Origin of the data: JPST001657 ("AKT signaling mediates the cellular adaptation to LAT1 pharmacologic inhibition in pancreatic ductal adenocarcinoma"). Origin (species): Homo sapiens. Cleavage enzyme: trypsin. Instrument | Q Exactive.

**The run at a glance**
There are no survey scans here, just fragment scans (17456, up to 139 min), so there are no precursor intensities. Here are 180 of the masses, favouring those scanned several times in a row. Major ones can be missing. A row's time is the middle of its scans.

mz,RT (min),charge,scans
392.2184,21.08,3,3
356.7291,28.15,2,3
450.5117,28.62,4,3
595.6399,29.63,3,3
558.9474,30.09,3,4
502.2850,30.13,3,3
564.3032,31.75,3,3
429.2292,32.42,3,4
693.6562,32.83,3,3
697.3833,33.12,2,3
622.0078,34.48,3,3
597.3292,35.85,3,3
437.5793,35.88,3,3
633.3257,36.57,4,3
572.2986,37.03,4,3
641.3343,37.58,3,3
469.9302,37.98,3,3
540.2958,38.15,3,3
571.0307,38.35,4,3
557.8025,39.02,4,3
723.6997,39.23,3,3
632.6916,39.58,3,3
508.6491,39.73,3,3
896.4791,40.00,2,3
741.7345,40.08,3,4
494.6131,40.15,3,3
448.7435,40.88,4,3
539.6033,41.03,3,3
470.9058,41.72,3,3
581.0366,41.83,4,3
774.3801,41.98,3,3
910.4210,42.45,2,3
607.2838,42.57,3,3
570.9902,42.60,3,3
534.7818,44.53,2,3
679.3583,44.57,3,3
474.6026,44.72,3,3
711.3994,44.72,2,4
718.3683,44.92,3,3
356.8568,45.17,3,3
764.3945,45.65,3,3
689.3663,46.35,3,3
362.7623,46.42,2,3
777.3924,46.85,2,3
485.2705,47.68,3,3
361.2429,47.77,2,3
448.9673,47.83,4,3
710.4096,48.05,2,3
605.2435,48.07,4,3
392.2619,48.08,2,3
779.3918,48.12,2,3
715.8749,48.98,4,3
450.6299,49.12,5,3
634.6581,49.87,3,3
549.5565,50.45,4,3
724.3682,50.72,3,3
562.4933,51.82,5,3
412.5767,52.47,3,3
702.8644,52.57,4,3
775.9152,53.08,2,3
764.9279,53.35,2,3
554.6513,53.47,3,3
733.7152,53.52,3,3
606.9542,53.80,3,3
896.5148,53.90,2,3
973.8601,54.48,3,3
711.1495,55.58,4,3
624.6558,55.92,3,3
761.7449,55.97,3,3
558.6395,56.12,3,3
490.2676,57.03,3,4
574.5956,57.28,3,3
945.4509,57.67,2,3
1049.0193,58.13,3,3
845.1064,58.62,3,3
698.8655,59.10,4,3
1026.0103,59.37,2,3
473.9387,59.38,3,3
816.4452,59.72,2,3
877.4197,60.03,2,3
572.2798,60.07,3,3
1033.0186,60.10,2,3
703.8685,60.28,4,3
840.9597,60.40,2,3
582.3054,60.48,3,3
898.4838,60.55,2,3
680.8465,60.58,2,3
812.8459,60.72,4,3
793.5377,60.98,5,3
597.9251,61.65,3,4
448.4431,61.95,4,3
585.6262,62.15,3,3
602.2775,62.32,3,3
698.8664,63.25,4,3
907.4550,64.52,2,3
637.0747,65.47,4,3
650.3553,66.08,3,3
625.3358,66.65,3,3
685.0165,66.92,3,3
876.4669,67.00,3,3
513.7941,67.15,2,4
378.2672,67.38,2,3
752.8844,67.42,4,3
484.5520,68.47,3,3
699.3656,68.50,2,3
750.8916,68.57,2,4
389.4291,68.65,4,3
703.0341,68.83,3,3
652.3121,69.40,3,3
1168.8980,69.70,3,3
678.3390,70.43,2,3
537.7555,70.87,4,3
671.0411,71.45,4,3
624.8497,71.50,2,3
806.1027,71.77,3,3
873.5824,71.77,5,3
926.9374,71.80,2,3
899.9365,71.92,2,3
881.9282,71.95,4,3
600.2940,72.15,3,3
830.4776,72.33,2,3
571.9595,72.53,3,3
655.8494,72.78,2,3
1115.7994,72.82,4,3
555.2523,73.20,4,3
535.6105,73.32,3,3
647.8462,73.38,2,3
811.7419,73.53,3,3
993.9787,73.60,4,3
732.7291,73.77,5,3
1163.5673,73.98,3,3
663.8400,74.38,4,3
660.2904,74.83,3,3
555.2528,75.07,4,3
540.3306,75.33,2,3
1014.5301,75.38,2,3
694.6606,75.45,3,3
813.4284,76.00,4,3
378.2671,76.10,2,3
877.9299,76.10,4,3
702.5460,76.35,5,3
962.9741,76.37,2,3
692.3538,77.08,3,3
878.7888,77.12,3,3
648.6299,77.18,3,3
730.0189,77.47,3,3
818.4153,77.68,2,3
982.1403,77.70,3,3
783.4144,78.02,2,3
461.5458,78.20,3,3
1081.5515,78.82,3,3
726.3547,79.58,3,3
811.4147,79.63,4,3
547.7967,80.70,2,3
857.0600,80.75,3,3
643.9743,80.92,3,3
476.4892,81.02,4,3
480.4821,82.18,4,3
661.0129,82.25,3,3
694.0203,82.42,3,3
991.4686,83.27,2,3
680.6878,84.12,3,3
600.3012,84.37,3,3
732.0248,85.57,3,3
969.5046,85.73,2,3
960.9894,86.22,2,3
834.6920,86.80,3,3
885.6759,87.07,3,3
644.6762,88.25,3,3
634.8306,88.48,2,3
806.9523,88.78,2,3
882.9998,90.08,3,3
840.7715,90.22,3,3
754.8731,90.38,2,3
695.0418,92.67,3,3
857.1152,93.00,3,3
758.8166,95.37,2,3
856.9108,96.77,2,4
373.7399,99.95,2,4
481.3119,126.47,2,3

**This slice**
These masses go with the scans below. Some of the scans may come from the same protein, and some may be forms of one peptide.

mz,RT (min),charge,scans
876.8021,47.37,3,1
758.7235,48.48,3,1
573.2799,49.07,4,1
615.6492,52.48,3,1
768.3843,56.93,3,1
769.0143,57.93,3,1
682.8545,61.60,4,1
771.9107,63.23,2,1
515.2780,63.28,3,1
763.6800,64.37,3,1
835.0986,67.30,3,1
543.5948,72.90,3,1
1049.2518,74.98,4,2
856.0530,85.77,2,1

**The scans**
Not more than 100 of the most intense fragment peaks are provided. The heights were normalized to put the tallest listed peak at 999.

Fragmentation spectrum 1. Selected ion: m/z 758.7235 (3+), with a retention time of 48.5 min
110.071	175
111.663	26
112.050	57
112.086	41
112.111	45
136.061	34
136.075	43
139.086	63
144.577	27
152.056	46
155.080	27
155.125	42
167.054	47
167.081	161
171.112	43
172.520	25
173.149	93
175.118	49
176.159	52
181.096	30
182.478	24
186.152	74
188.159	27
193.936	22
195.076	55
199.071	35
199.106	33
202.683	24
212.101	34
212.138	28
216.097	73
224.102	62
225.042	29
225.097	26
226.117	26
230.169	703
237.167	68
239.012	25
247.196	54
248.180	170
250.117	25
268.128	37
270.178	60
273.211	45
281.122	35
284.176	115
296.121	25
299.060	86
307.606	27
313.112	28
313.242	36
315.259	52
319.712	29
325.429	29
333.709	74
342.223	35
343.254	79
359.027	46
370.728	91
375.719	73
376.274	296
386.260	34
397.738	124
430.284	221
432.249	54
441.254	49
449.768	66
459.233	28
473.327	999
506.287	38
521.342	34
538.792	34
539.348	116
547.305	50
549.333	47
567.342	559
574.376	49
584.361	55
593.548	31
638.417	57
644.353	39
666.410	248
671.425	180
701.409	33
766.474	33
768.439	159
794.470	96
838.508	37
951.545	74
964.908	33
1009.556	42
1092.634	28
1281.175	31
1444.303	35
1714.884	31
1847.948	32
Sequences that fit: {"[TMT6plex]-LSHVQSQTNGGPS[Phospho]PTPK[TMT6plex] with an M+1 precursor": "95%"}
From: Leucine-rich repeat and fibronectin type-III domain-containing protein 4 (LRFN4, Q6PJG9)
Fragment matches: 473.327 = y2 | 230.169 = whole tag | 567.342 = b3 | 376.274 = y1 | 666.410 = b4 | 430.284 = b2 | 671.425 = y4 | 110.071 = H immonium | 397.738 = b5++ | 539.348 = a3 | 284.176 = b3++ | 794.470 = b5 | 370.728 = y5-H3PO4++ | 343.254 = b1 | 333.709 = b4++ | 951.545 = y8-H3PO4 | 216.097 = int(QS) | 237.167 = y2++ | 638.417 = a4 | 432.249 = b6-H2O++ | 315.259 = a1 | 441.254 = b6++ | 574.376 = y3 | 549.333 = b3-H2O | 171.112 = int(PT-CO) | 1009.556 = b7 | 212.101 = int(GGP) | 766.474 = a5 | 199.106 = int(PT) | 181.096 = int(PT-H2O) | 459.233 = y6-H2O++ | 155.080 = int(GP) | 225.097 = int(SH)

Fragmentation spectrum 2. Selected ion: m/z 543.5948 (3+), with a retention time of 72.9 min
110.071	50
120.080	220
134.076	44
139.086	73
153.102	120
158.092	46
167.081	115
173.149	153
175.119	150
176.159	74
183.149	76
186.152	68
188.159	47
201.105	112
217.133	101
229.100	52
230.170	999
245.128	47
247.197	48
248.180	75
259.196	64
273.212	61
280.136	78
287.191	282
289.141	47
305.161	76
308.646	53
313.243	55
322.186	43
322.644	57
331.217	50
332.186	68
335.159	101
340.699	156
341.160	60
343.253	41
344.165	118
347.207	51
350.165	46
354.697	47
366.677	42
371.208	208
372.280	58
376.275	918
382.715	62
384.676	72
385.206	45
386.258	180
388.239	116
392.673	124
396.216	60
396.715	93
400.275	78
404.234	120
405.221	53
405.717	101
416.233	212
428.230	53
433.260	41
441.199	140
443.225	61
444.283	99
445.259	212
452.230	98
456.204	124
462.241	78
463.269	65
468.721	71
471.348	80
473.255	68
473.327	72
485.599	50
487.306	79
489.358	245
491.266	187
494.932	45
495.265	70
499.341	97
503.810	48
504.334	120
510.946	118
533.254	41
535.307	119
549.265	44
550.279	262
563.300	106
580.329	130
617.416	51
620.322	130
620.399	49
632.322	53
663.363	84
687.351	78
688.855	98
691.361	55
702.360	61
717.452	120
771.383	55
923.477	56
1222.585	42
Sequences that fit: {"[TMT6plex]-SSSPNS[Phospho]PLPMFR": "99%"}
From: C-myc promoter-binding protein (DENND4A, Q7Z401)
Fragment matches: 230.170 = whole tag | 550.279 = y4 | 120.080 = F immonium | 491.266 = b3 | 175.119 = y1 | 404.234 = b2 | 663.363 = y5 | 305.161 = y2-NH3 | 473.255 = b3-H2O | 332.186 = y5++ | 463.269 = a3 | 702.360 = b5 | 771.383 = b6-H3PO4 | 158.092 = y1-NH3 | 322.186 = y2 | 533.254 = y4-NH3

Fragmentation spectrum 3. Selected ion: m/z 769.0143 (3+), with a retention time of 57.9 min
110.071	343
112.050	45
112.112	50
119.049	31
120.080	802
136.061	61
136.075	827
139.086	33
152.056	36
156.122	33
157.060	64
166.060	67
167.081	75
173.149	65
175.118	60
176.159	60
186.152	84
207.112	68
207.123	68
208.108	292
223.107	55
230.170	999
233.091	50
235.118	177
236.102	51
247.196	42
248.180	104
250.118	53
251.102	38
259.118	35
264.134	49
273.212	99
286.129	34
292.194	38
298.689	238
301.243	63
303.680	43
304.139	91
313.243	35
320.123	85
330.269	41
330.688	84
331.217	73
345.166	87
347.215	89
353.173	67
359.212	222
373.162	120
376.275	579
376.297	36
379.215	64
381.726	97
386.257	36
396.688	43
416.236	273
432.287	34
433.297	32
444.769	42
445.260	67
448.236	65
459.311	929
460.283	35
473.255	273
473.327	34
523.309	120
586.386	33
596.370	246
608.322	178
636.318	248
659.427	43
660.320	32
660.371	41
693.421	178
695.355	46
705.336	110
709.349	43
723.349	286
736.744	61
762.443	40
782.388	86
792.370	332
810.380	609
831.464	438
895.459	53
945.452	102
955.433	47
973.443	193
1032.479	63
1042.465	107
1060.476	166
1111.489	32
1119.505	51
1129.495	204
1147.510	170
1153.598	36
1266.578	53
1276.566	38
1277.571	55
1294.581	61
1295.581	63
Sequences that fit: {"[TMT6plex]-ENYSSYSSFSS[Phospho]PHM[Oxidation]K[TMT6plex]": "85%", "[TMT6plex]-ENYSSYSSFS[Phospho]SPHM[Oxidation]K[TMT6plex]": "10%"}
From: DBIRD complex subunit ZNF326 (ZNF326, Q5BKZ1)
Fragment matches (first sequence): 230.170 = whole tag | 459.311 = y2-CH4SO | 136.075 = Y immonium | 120.080 = F immonium | 810.380 = b5 | 376.275 = y1 | 110.071 = H immonium | 792.370 = b5-H2O | 723.349 = b4 | 473.255 = b2 | 636.318 = b3 | 596.370 = y3-CH4SO | 298.689 = y3-CH4SO++ | 359.212 = b1 | 1129.495 = b8-H2O | 973.443 = b6 | 693.421 = y4-CH4SO | 608.322 = a3 | 235.118 = int(PH) | 1147.510 = b8 | 1060.476 = b7 | 523.309 = y2 | 705.336 = b4-H2O | 1042.465 = b7-H2O | 945.452 = a6 | 347.215 = y4-CH4SO++ | 782.388 = a5 | 330.688 = y3++ | 331.217 = a1 | 207.123 = int(PH-CO) | 445.260 = a2 | 379.215 = y4++ | 1032.479 = a7 | 1295.581 = b9 isotope | 1294.581 = b9 | 1277.571 = b9-H2O isotope | 223.107 = int(YS-CO) | 1266.578 = a9 | 233.091 = int(YS-H2O) | 955.433 = b6-H2O | 695.355 = a4 | 660.371 = y3 | 251.102 = int(YS) | 1276.566 = b9-H2O

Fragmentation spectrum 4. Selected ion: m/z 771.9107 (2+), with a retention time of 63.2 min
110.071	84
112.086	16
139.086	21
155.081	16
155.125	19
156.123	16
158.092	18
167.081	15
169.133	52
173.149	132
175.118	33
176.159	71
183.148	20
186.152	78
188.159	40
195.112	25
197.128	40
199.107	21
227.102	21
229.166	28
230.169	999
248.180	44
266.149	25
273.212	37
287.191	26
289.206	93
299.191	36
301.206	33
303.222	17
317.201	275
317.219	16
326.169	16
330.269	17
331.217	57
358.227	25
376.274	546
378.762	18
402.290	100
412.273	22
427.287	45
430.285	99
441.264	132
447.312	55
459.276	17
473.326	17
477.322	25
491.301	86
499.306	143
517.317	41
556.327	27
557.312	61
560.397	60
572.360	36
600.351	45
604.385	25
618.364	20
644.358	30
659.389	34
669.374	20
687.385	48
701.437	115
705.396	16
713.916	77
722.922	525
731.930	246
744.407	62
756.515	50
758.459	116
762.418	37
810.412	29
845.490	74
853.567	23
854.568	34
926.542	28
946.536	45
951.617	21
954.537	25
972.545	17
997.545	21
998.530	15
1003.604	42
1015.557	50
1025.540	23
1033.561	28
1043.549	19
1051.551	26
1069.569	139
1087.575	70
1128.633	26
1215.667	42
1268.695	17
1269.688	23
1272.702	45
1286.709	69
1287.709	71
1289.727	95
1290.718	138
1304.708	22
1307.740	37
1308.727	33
Sequences that fit: {"[TMT6plex]-SIS[Phospho]TSGPLDK[TMT6plex]": "70%", "[TMT6plex]-SIST[Phospho]SGPLDK[TMT6plex]": "15%", "[TMT6plex]-SISTS[Phospho]GPLDK[TMT6plex]": "10%"}
From: C-myc promoter-binding protein (DENND4A, Q7Z401)
Fragment matches (first sequence): 230.169 = whole tag | 376.274 = y1 | 722.922 = p-H3PO4++ | 317.201 = b1 | 499.306 = b3-H3PO4 | 1069.569 = b9-H3PO4 | 758.459 = y5 | 701.437 = y4 | 402.290 = a2 | 430.285 = b2 | 289.206 = a1 | 491.301 = y2 | 845.490 = y6 | 744.407 = b6-H3PO4 | 1015.557 = y8-H3PO4 | 687.385 = b5-H3PO4 | 946.536 = y7 | 600.351 = b4-H3PO4 | 1128.633 = y9-H3PO4 | 954.537 = b8-H3PO4 | 604.385 = y3 | 412.273 = b2-H2O | 326.169 = int(PLD)

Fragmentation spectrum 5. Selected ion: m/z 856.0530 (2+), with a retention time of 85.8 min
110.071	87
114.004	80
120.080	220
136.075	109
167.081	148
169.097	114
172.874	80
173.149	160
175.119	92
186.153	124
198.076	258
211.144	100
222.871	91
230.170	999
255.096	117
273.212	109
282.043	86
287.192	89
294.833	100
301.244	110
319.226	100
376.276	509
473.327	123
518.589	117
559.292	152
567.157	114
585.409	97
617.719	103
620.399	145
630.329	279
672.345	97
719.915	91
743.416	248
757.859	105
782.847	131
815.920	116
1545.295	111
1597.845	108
Sequences that fit: not identified

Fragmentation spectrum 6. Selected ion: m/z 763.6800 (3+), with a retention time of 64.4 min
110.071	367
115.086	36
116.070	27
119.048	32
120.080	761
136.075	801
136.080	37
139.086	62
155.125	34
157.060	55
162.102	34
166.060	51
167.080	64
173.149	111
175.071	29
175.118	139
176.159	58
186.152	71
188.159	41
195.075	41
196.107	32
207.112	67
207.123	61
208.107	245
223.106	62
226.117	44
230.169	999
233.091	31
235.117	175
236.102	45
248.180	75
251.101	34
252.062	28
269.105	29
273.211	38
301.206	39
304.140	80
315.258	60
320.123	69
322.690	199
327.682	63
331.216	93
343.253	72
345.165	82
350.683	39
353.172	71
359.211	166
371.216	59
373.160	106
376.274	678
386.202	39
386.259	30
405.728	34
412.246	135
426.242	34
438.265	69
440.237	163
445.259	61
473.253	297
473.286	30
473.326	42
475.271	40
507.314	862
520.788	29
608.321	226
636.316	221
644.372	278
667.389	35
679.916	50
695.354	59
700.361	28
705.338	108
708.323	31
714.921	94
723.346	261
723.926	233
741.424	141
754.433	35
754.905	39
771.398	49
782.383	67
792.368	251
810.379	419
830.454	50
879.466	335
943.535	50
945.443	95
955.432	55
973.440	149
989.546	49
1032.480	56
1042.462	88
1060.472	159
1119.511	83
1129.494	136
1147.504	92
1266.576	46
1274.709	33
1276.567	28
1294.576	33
Against scan 3, the neutral mass is about 16.00 Da lighter. The peaks in common include that scan's b3, b4, b5, b6, b7, b8, b9 and y1. Shifted by that mass, divided by the ion's charge: scan 3's y2 to 507.314, y3 to 644.372, y3++ to 322.690, y4++ to 371.216.
Sequences that fit: {"[TMT6plex]-ENYSSYSSFSS[Phospho]PHMK[TMT6plex]": "95%"}
From: DBIRD complex subunit ZNF326 (ZNF326, Q5BKZ1)
Fragment matches: 230.169 = whole tag | 507.314 = y2 | 136.075 = Y immonium | 120.080 = F immonium | 376.274 = y1 | 810.379 = b5 | 110.071 = H immonium | 473.253 = b2 | 644.372 = y3 | 723.346 = b4 | 792.368 = b5-H2O | 608.321 = a3 | 636.316 = b3 | 322.690 = y3++ | 235.117 = int(PH) | 359.211 = b1 | 1060.472 = b7 | 973.440 = b6 | 741.424 = y4 | 1129.494 = b8-H2O | 705.338 = b4-H2O | 945.443 = a6 | 331.216 = a1 | 1147.504 = b8 | 1042.462 = b7-H2O | 1119.511 = a8 | 782.383 = a5 | 223.106 = int(YS-CO) | 207.123 = int(PH-CO) | 445.259 = a2 | 695.354 = a4 | 371.216 = y4++ | 1032.480 = a7 | 157.060 = int(SS-H2O) | 955.432 = b6-H2O | 1266.576 = a9 | 251.101 = int(YS) | 405.728 = y5-H3PO4++ | 1294.576 = b9 | 233.091 = int(YS-H2O) | 269.105 = int(HM) | 175.071 = int(SS) | 1276.567 = b9-H2O

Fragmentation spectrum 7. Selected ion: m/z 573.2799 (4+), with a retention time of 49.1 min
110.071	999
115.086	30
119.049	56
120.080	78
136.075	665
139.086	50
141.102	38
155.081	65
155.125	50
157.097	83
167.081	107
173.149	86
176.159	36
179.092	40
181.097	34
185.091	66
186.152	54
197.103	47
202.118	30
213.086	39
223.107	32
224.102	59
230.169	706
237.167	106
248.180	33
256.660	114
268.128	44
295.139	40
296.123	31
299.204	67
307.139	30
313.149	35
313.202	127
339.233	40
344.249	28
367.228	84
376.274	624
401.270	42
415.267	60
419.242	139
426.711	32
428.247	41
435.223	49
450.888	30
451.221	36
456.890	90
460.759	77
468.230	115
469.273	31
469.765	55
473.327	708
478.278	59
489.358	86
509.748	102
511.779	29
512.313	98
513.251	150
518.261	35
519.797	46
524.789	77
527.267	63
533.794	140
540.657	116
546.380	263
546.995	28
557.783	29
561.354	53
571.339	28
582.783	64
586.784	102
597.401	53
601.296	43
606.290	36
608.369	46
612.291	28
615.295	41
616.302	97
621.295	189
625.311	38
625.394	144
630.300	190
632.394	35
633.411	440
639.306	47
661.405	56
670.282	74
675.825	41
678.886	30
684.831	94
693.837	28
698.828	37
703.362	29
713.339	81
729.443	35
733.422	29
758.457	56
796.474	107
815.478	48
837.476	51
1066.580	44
Sequences that fit: {"[TMT6plex]-HSGSDRSS[Phospho]FSHYSGLK[TMT6plex]": "65%", "[TMT6plex]-HSGSDRS[Phospho]SFSHYSGLK[TMT6plex]": "30%"}
From: SERPINE1 mRNA-binding protein 1 (SERBP1, Q8NC51)
Fragment matches (first sequence): 110.071 = H immonium | 230.169 = whole tag | 136.075 = Y immonium | 376.274 = y1 | 633.411 = y4 | 546.380 = y3 | 630.300 = b10-H3PO4++ | 513.251 = b8-H3PO4++ | 796.474 = y5 | 586.784 = b9-H3PO4++ | 489.358 = y2 | 367.228 = b1 | 713.339 = b5 | 120.080 = F immonium | 670.282 = b10-H2O++ | 435.223 = b6++ | 339.233 = a1 | 698.828 = b11-H3PO4++ | 426.711 = b6-NH3++

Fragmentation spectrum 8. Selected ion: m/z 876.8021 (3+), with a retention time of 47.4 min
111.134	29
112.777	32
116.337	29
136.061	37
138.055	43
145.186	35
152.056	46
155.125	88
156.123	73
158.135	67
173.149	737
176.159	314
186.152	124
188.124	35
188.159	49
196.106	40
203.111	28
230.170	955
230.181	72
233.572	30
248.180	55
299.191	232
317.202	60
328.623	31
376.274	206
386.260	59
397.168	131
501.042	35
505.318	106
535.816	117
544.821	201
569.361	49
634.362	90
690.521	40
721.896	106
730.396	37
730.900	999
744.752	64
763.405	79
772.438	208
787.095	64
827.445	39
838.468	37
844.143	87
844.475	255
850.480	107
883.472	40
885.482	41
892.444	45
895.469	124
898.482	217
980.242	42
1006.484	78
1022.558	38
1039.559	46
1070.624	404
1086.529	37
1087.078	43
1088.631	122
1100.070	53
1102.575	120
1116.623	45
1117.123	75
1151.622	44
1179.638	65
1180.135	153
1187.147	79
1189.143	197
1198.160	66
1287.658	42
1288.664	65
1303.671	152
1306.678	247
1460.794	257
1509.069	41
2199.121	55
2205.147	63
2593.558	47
Sequences that fit: {"[TMT6plex]-S[Phospho]PTK[TMT6plex]TDPK[TMT6plex]NEEEEK[TMT6plex]": "98%"}
From: DBIRD complex subunit ZNF326 (ZNF326, Q5BKZ1)
Fragment matches: 730.900 = y8++ | 230.170 = whole tag | 1070.624 = b6-H3PO4 | 1460.794 = y8 | 844.475 = p-H3PO4+++ isotope | 772.438 = int(PTK[TMT6plex]TD) | 376.274 = y1 | 397.168 = b1 | 535.816 = b6-H3PO4++ | 721.896 = y8-H2O++ | 505.318 = y2 | 634.362 = y3 | 844.143 = p-H3PO4+++ | 763.405 = y4 | 1006.484 = y6 | 1117.123 = y13++ isotope | 744.752 = y13+++ | 569.361 = int(PK[TMT6plex]N) | 892.444 = y5 | 1116.623 = y13++ | 827.445 = int(PK[TMT6plex]NEE) | 730.396 = int(K[TMT6plex]NEE)

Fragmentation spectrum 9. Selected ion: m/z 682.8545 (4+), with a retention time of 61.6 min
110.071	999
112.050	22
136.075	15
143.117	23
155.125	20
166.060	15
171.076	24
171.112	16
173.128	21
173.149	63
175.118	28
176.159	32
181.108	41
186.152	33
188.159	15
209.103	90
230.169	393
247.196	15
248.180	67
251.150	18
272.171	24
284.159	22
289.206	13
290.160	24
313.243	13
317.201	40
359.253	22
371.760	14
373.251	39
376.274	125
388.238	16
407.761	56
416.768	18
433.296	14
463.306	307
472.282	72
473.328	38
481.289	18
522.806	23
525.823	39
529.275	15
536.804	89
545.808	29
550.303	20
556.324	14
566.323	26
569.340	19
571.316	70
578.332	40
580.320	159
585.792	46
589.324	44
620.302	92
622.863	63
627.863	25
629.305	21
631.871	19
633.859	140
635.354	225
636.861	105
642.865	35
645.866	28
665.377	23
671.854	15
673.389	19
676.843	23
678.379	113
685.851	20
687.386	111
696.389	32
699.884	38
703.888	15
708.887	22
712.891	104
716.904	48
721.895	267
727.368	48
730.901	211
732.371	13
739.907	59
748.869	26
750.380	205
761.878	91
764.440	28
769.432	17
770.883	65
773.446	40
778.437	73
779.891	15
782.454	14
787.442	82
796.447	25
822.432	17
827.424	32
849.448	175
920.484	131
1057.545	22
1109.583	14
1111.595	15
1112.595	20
Sequences that fit: {"[TMT6plex]-SAK[TMT6plex]S[Phospho]EESLTSLHAVDGDSK[TMT6plex]": "95%"}
From: Rho GTPase-activating protein 32 (ARHGAP32, A7KAX9)
Fragment matches: 110.071 = H immonium | 230.169 = whole tag | 463.306 = y2 | 635.354 = y4 | 730.901 = b10-H3PO4++ | 750.380 = y5 | 849.448 = y6 | 580.320 = b7-H3PO4++ | 920.484 = y7 | 376.274 = y1 | 687.386 = b9-H3PO4++ | 636.861 = b8-H3PO4++ | 620.302 = b7-H2O++ | 209.103 = int(HA) | 536.804 = b6-H3PO4++ | 787.442 = b11-H3PO4++ | 472.282 = b5-H3PO4++ | 770.883 = b10-H2O++ | 407.761 = b4-H3PO4++ | 727.368 = b9-H2O++ | 585.792 = b6++ | 181.108 = int(HA-CO) | 317.201 = b1 | 578.332 = y3 | 373.251 = b3++ | 827.424 = b11-H2O++ | 676.843 = b8-H2O++ | 143.117 = int(AV-CO) | 1057.545 = y8 | 629.305 = b7++ | 685.851 = b8++ | 251.150 = int(LH) | 388.238 = b2 | 171.112 = int(AV) | 779.891 = b10++ | 529.275 = y8++ | 732.371 = y5-H2O | 289.206 = a1

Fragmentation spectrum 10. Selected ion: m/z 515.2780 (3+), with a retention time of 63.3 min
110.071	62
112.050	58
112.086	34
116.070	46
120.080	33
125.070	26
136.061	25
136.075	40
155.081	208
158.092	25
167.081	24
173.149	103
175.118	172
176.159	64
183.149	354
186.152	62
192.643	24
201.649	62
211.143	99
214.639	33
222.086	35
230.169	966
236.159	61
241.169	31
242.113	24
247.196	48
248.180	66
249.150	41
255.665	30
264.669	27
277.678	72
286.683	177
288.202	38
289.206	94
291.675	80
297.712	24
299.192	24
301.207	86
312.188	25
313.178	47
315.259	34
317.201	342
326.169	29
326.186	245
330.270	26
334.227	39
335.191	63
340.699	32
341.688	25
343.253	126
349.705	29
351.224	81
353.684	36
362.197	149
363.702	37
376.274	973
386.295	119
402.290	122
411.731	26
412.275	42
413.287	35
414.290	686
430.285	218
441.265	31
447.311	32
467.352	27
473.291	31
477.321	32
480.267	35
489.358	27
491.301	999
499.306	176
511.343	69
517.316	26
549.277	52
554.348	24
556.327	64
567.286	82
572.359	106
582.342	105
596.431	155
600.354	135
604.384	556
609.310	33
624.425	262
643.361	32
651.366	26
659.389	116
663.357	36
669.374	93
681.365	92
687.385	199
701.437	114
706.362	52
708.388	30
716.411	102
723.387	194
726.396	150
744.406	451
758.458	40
Sequences that fit: {"[TMT6plex]-SIST[Phospho]SGPLDK[TMT6plex] with an M+1 precursor": "50%", "[TMT6plex]-SISTS[Phospho]GPLDK[TMT6plex] with an M+1 precursor": "25%", "[TMT6plex]-SIS[Phospho]TSGPLDK[TMT6plex] with an M+1 precursor": "20%"}
From: C-myc promoter-binding protein (DENND4A, Q7Z401)
Fragment matches (first sequence): 491.301 = y2 | 376.274 = y1 | 230.169 = whole tag | 604.384 = y3 | 744.406 = b6-H3PO4 | 317.201 = b1 | 430.285 = b2 | 687.385 = b5-H3PO4 | 499.306 = b3-H2O | 600.354 = b4-H3PO4 | 402.290 = a2 | 701.437 = y4 | 289.206 = a1 | 351.224 = y4++ | 412.275 = b2-H2O | 758.458 = y5 | 473.291 = y2-H2O | 326.169 = int(PLD) | 517.316 = b3 | 242.113 = int(SGP)

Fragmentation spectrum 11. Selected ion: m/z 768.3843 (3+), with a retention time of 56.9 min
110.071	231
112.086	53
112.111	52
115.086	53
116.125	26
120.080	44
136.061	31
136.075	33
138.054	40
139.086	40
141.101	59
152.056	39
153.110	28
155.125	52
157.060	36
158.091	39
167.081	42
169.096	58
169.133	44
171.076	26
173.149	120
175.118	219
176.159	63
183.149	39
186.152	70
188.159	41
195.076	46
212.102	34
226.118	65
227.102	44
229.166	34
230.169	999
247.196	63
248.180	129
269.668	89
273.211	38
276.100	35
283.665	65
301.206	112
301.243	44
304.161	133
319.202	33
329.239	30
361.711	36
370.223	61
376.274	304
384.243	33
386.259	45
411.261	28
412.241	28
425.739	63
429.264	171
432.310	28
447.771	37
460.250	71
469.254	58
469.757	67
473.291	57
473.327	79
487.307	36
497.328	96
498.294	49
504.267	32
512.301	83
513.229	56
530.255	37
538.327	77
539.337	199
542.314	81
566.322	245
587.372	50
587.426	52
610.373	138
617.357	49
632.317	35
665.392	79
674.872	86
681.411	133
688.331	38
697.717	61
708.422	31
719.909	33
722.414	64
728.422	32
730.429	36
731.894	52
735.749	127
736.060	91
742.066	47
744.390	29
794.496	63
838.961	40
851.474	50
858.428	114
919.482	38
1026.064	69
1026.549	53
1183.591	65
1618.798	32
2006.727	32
Sequences that fit: no reliable match

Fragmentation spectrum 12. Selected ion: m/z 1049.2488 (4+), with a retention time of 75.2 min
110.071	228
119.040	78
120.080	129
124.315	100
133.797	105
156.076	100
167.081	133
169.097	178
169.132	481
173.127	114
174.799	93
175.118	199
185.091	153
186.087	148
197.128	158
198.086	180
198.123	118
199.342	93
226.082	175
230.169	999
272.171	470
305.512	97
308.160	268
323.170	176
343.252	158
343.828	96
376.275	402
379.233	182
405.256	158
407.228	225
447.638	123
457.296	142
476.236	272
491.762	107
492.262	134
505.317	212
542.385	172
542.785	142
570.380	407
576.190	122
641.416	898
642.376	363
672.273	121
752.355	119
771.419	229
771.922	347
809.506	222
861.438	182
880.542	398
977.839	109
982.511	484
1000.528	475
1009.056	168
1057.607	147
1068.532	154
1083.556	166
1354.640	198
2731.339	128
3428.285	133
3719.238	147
Sequences that fit: {"[TMT6plex]-LNLAPAATTSNEPSGNNPPTHLSLDPTNAENTASQS[Phospho]PR": "45%", "[TMT6plex]-LNLAPAATTSNEPSGNNPPTHLSLDPTNAENTAS[Phospho]QSPR": "5%", "[TMT6plex]-LNLAPAATTSNEPSGNNPPTHLSLDPTNAENT[Phospho]ASQSPR": "5%", "none of these": "45%"}
From: Death domain-associated protein 6 (DAXX, Q9UER7), if the peptide is right
Fragment matches (first sequence): 230.169 = whole tag | 641.416 = b4 | 272.171 = y2 | 570.380 = b3 | 880.542 = b7 | 110.071 = H immonium | 809.506 = b6 | 175.118 = y1 | 1354.640 = y13-H3PO4 | 542.385 = a3 | 343.252 = b1 | 457.296 = b2

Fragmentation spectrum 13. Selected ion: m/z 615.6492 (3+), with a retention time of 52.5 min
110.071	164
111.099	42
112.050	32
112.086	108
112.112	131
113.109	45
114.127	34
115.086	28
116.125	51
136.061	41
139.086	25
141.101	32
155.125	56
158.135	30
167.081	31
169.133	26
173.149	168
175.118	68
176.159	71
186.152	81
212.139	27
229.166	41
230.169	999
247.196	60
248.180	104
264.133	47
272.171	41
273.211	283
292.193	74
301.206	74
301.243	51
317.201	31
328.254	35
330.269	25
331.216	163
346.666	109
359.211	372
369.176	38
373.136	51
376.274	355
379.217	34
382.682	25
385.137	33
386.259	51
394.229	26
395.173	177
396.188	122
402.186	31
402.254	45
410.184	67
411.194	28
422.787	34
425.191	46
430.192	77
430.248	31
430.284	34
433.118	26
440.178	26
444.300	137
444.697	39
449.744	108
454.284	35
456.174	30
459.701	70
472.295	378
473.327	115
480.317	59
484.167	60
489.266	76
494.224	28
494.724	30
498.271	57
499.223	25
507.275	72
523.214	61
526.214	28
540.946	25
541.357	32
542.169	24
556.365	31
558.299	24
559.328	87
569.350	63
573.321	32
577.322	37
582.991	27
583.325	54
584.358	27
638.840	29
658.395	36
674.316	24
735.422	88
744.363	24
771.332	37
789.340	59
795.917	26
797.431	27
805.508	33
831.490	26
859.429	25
Sequences that fit: no confident match

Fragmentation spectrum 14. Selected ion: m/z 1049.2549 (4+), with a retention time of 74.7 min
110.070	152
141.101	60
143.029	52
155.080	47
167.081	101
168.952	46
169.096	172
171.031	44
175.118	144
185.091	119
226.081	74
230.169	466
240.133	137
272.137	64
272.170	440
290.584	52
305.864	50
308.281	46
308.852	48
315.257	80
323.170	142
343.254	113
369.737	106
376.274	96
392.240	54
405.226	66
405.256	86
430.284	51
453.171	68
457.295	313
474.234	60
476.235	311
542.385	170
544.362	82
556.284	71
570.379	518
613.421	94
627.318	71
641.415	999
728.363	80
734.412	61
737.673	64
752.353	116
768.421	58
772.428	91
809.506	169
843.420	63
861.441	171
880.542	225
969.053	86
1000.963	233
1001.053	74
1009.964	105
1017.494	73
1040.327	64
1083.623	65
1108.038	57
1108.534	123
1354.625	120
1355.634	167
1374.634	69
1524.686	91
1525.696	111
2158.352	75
Sequences that fit: {"[TMT6plex]-LNLAPAATTSNEPSGNNPPTHLSLDPTNAENTASQS[Phospho]PR": "80%", "[TMT6plex]-LNLAPAATTSNEPSGNNPPTHLSLDPTNAENTAS[Phospho]QSPR": "10%"}
From: Death domain-associated protein 6 (DAXX, Q9UER7)
Fragment matches (first sequence): 641.415 = b4 | 570.379 = b3 | 230.169 = whole tag | 272.170 = y2 | 457.295 = b2 | 880.542 = b7 | 169.096 = int(AP) | 542.385 = a3 | 809.506 = b6 | 1355.634 = y13-H3PO4 isotope | 110.070 = H immonium | 175.118 = y1 | 240.133 = int(APA) | 1108.534 = y21-H3PO4++ isotope | 1354.625 = y13-H3PO4 | 185.091 = int(PS) | 343.254 = b1 | 167.081 = int(PS-H2O) | 613.421 = a4 | 728.363 = y7-H3PO4 | 315.257 = a1 | 556.284 = y5-H3PO4 | 627.318 = y6-H3PO4 | 141.101 = int(AP-CO) | 1108.038 = y21-H3PO4++

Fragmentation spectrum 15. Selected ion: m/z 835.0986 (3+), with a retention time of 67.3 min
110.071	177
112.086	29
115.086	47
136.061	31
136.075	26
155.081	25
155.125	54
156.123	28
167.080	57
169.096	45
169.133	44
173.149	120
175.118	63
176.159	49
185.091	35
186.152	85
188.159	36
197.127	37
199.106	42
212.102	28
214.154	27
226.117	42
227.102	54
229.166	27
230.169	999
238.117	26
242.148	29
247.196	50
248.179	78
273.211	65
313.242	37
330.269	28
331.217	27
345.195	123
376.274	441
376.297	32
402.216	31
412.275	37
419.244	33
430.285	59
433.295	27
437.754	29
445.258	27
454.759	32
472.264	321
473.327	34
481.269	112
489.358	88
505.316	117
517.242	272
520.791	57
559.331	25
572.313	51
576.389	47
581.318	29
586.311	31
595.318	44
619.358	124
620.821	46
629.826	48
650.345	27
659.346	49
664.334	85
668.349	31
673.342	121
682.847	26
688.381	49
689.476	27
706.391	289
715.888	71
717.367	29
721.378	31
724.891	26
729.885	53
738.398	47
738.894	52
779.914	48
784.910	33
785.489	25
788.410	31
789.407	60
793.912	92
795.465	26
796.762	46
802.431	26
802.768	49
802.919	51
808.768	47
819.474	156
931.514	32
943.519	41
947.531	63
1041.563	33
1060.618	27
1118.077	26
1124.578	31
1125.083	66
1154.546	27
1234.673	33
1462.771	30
Sequences that fit: {"[TMT6plex]-DGDK[TMT6plex]S[Phospho]PMSSLQISNEK[TMT6plex]": "99%"}
From: Death domain-associated protein 6 (DAXX, Q9UER7)
Fragment matches: 230.169 = whole tag | 376.274 = y1 | 472.264 = b5-H3PO4++ | 706.391 = y4 | 517.242 = b3 | 819.474 = y5 | 619.358 = y3 | 345.195 = b1 | 673.342 = b9-H3PO4++ | 505.316 = y2 | 793.912 = b11-H3PO4++ | 947.531 = y6 | 520.791 = b6-H3PO4++ | 729.885 = b10-H3PO4++ | 802.768 = p-H3PO4+++ isotope | 688.381 = y4-H2O | 629.826 = b8-H3PO4++ | 943.519 = b5-H3PO4 | 1234.673 = y9 | 402.216 = b2 | 586.311 = b7-H3PO4++ | 1462.771 = y11 | 437.754 = b4++ | 1060.618 = y7 | 802.431 = p-H3PO4+++

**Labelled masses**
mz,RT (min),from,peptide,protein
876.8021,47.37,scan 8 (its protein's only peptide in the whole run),[TMT6plex]-S[Phospho]PTK[TMT6plex]TDPK[TMT6plex]NEEEEK[TMT6plex],ZNF326 (rests on one peptide)
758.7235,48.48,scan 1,[TMT6plex]-LSHVQSQTNGGPS[Phospho]PTPK[TMT6plex] with an M+1 precursor,LRFN4
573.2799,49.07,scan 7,[TMT6plex]-HSGSDRSS[Phospho]FSHYSGLK[TMT6plex] (site uncertain),SERBP1
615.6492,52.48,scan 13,unknown,-
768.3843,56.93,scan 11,unknown,-
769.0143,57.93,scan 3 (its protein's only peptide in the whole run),[TMT6plex]-ENYSSYSSFSS[Phospho]PHM[Oxidation]K[TMT6plex] (site uncertain),ZNF326 (rests on one peptide)
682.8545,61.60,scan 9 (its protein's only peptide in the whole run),[TMT6plex]-SAK[TMT6plex]S[Phospho]EESLTSLHAVDGDSK[TMT6plex],ARHGAP32 (rests on one peptide)
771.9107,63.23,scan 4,[TMT6plex]-SIS[Phospho]TSGPLDK[TMT6plex] (site uncertain),DENND4A
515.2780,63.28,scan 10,[TMT6plex]-SIST[Phospho]SGPLDK[TMT6plex] with an M+1 precursor (site uncertain),DENND4A
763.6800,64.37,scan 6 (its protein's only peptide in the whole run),[TMT6plex]-ENYSSYSSFSS[Phospho]PHMK[TMT6plex],ZNF326 (rests on one peptide)
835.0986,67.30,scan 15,[TMT6plex]-DGDK[TMT6plex]S[Phospho]PMSSLQISNEK[TMT6plex],DAXX
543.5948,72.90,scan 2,[TMT6plex]-SSSPNS[Phospho]PLPMFR,DENND4A
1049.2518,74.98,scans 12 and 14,[TMT6plex]-LNLAPAATTSNEPSGNNPPTHLSLDPTNAENTASQS[Phospho]PR (site uncertain),DAXX
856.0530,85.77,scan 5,unknown,-

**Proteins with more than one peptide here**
- Scans 2, 4 and 10: 2 peptides of C-myc promoter-binding protein (DENND4A, Q7Z401). These scans cover residues 726-737 and 1587-1596 of its 1863 residues.
- Scans 3, 6 and 8: 2 peptides of DBIRD complex subunit ZNF326 (ZNF326, Q5BKZ1). These scans cover residues 152-166 and 270-283 of its 582 residues.
- Scans 14 and 15: 2 peptides of Death domain-associated protein 6 (DAXX, Q9UER7). These scans cover residues 143-180 and 491-506 of its 740 residues. Scan 12 may belong here too.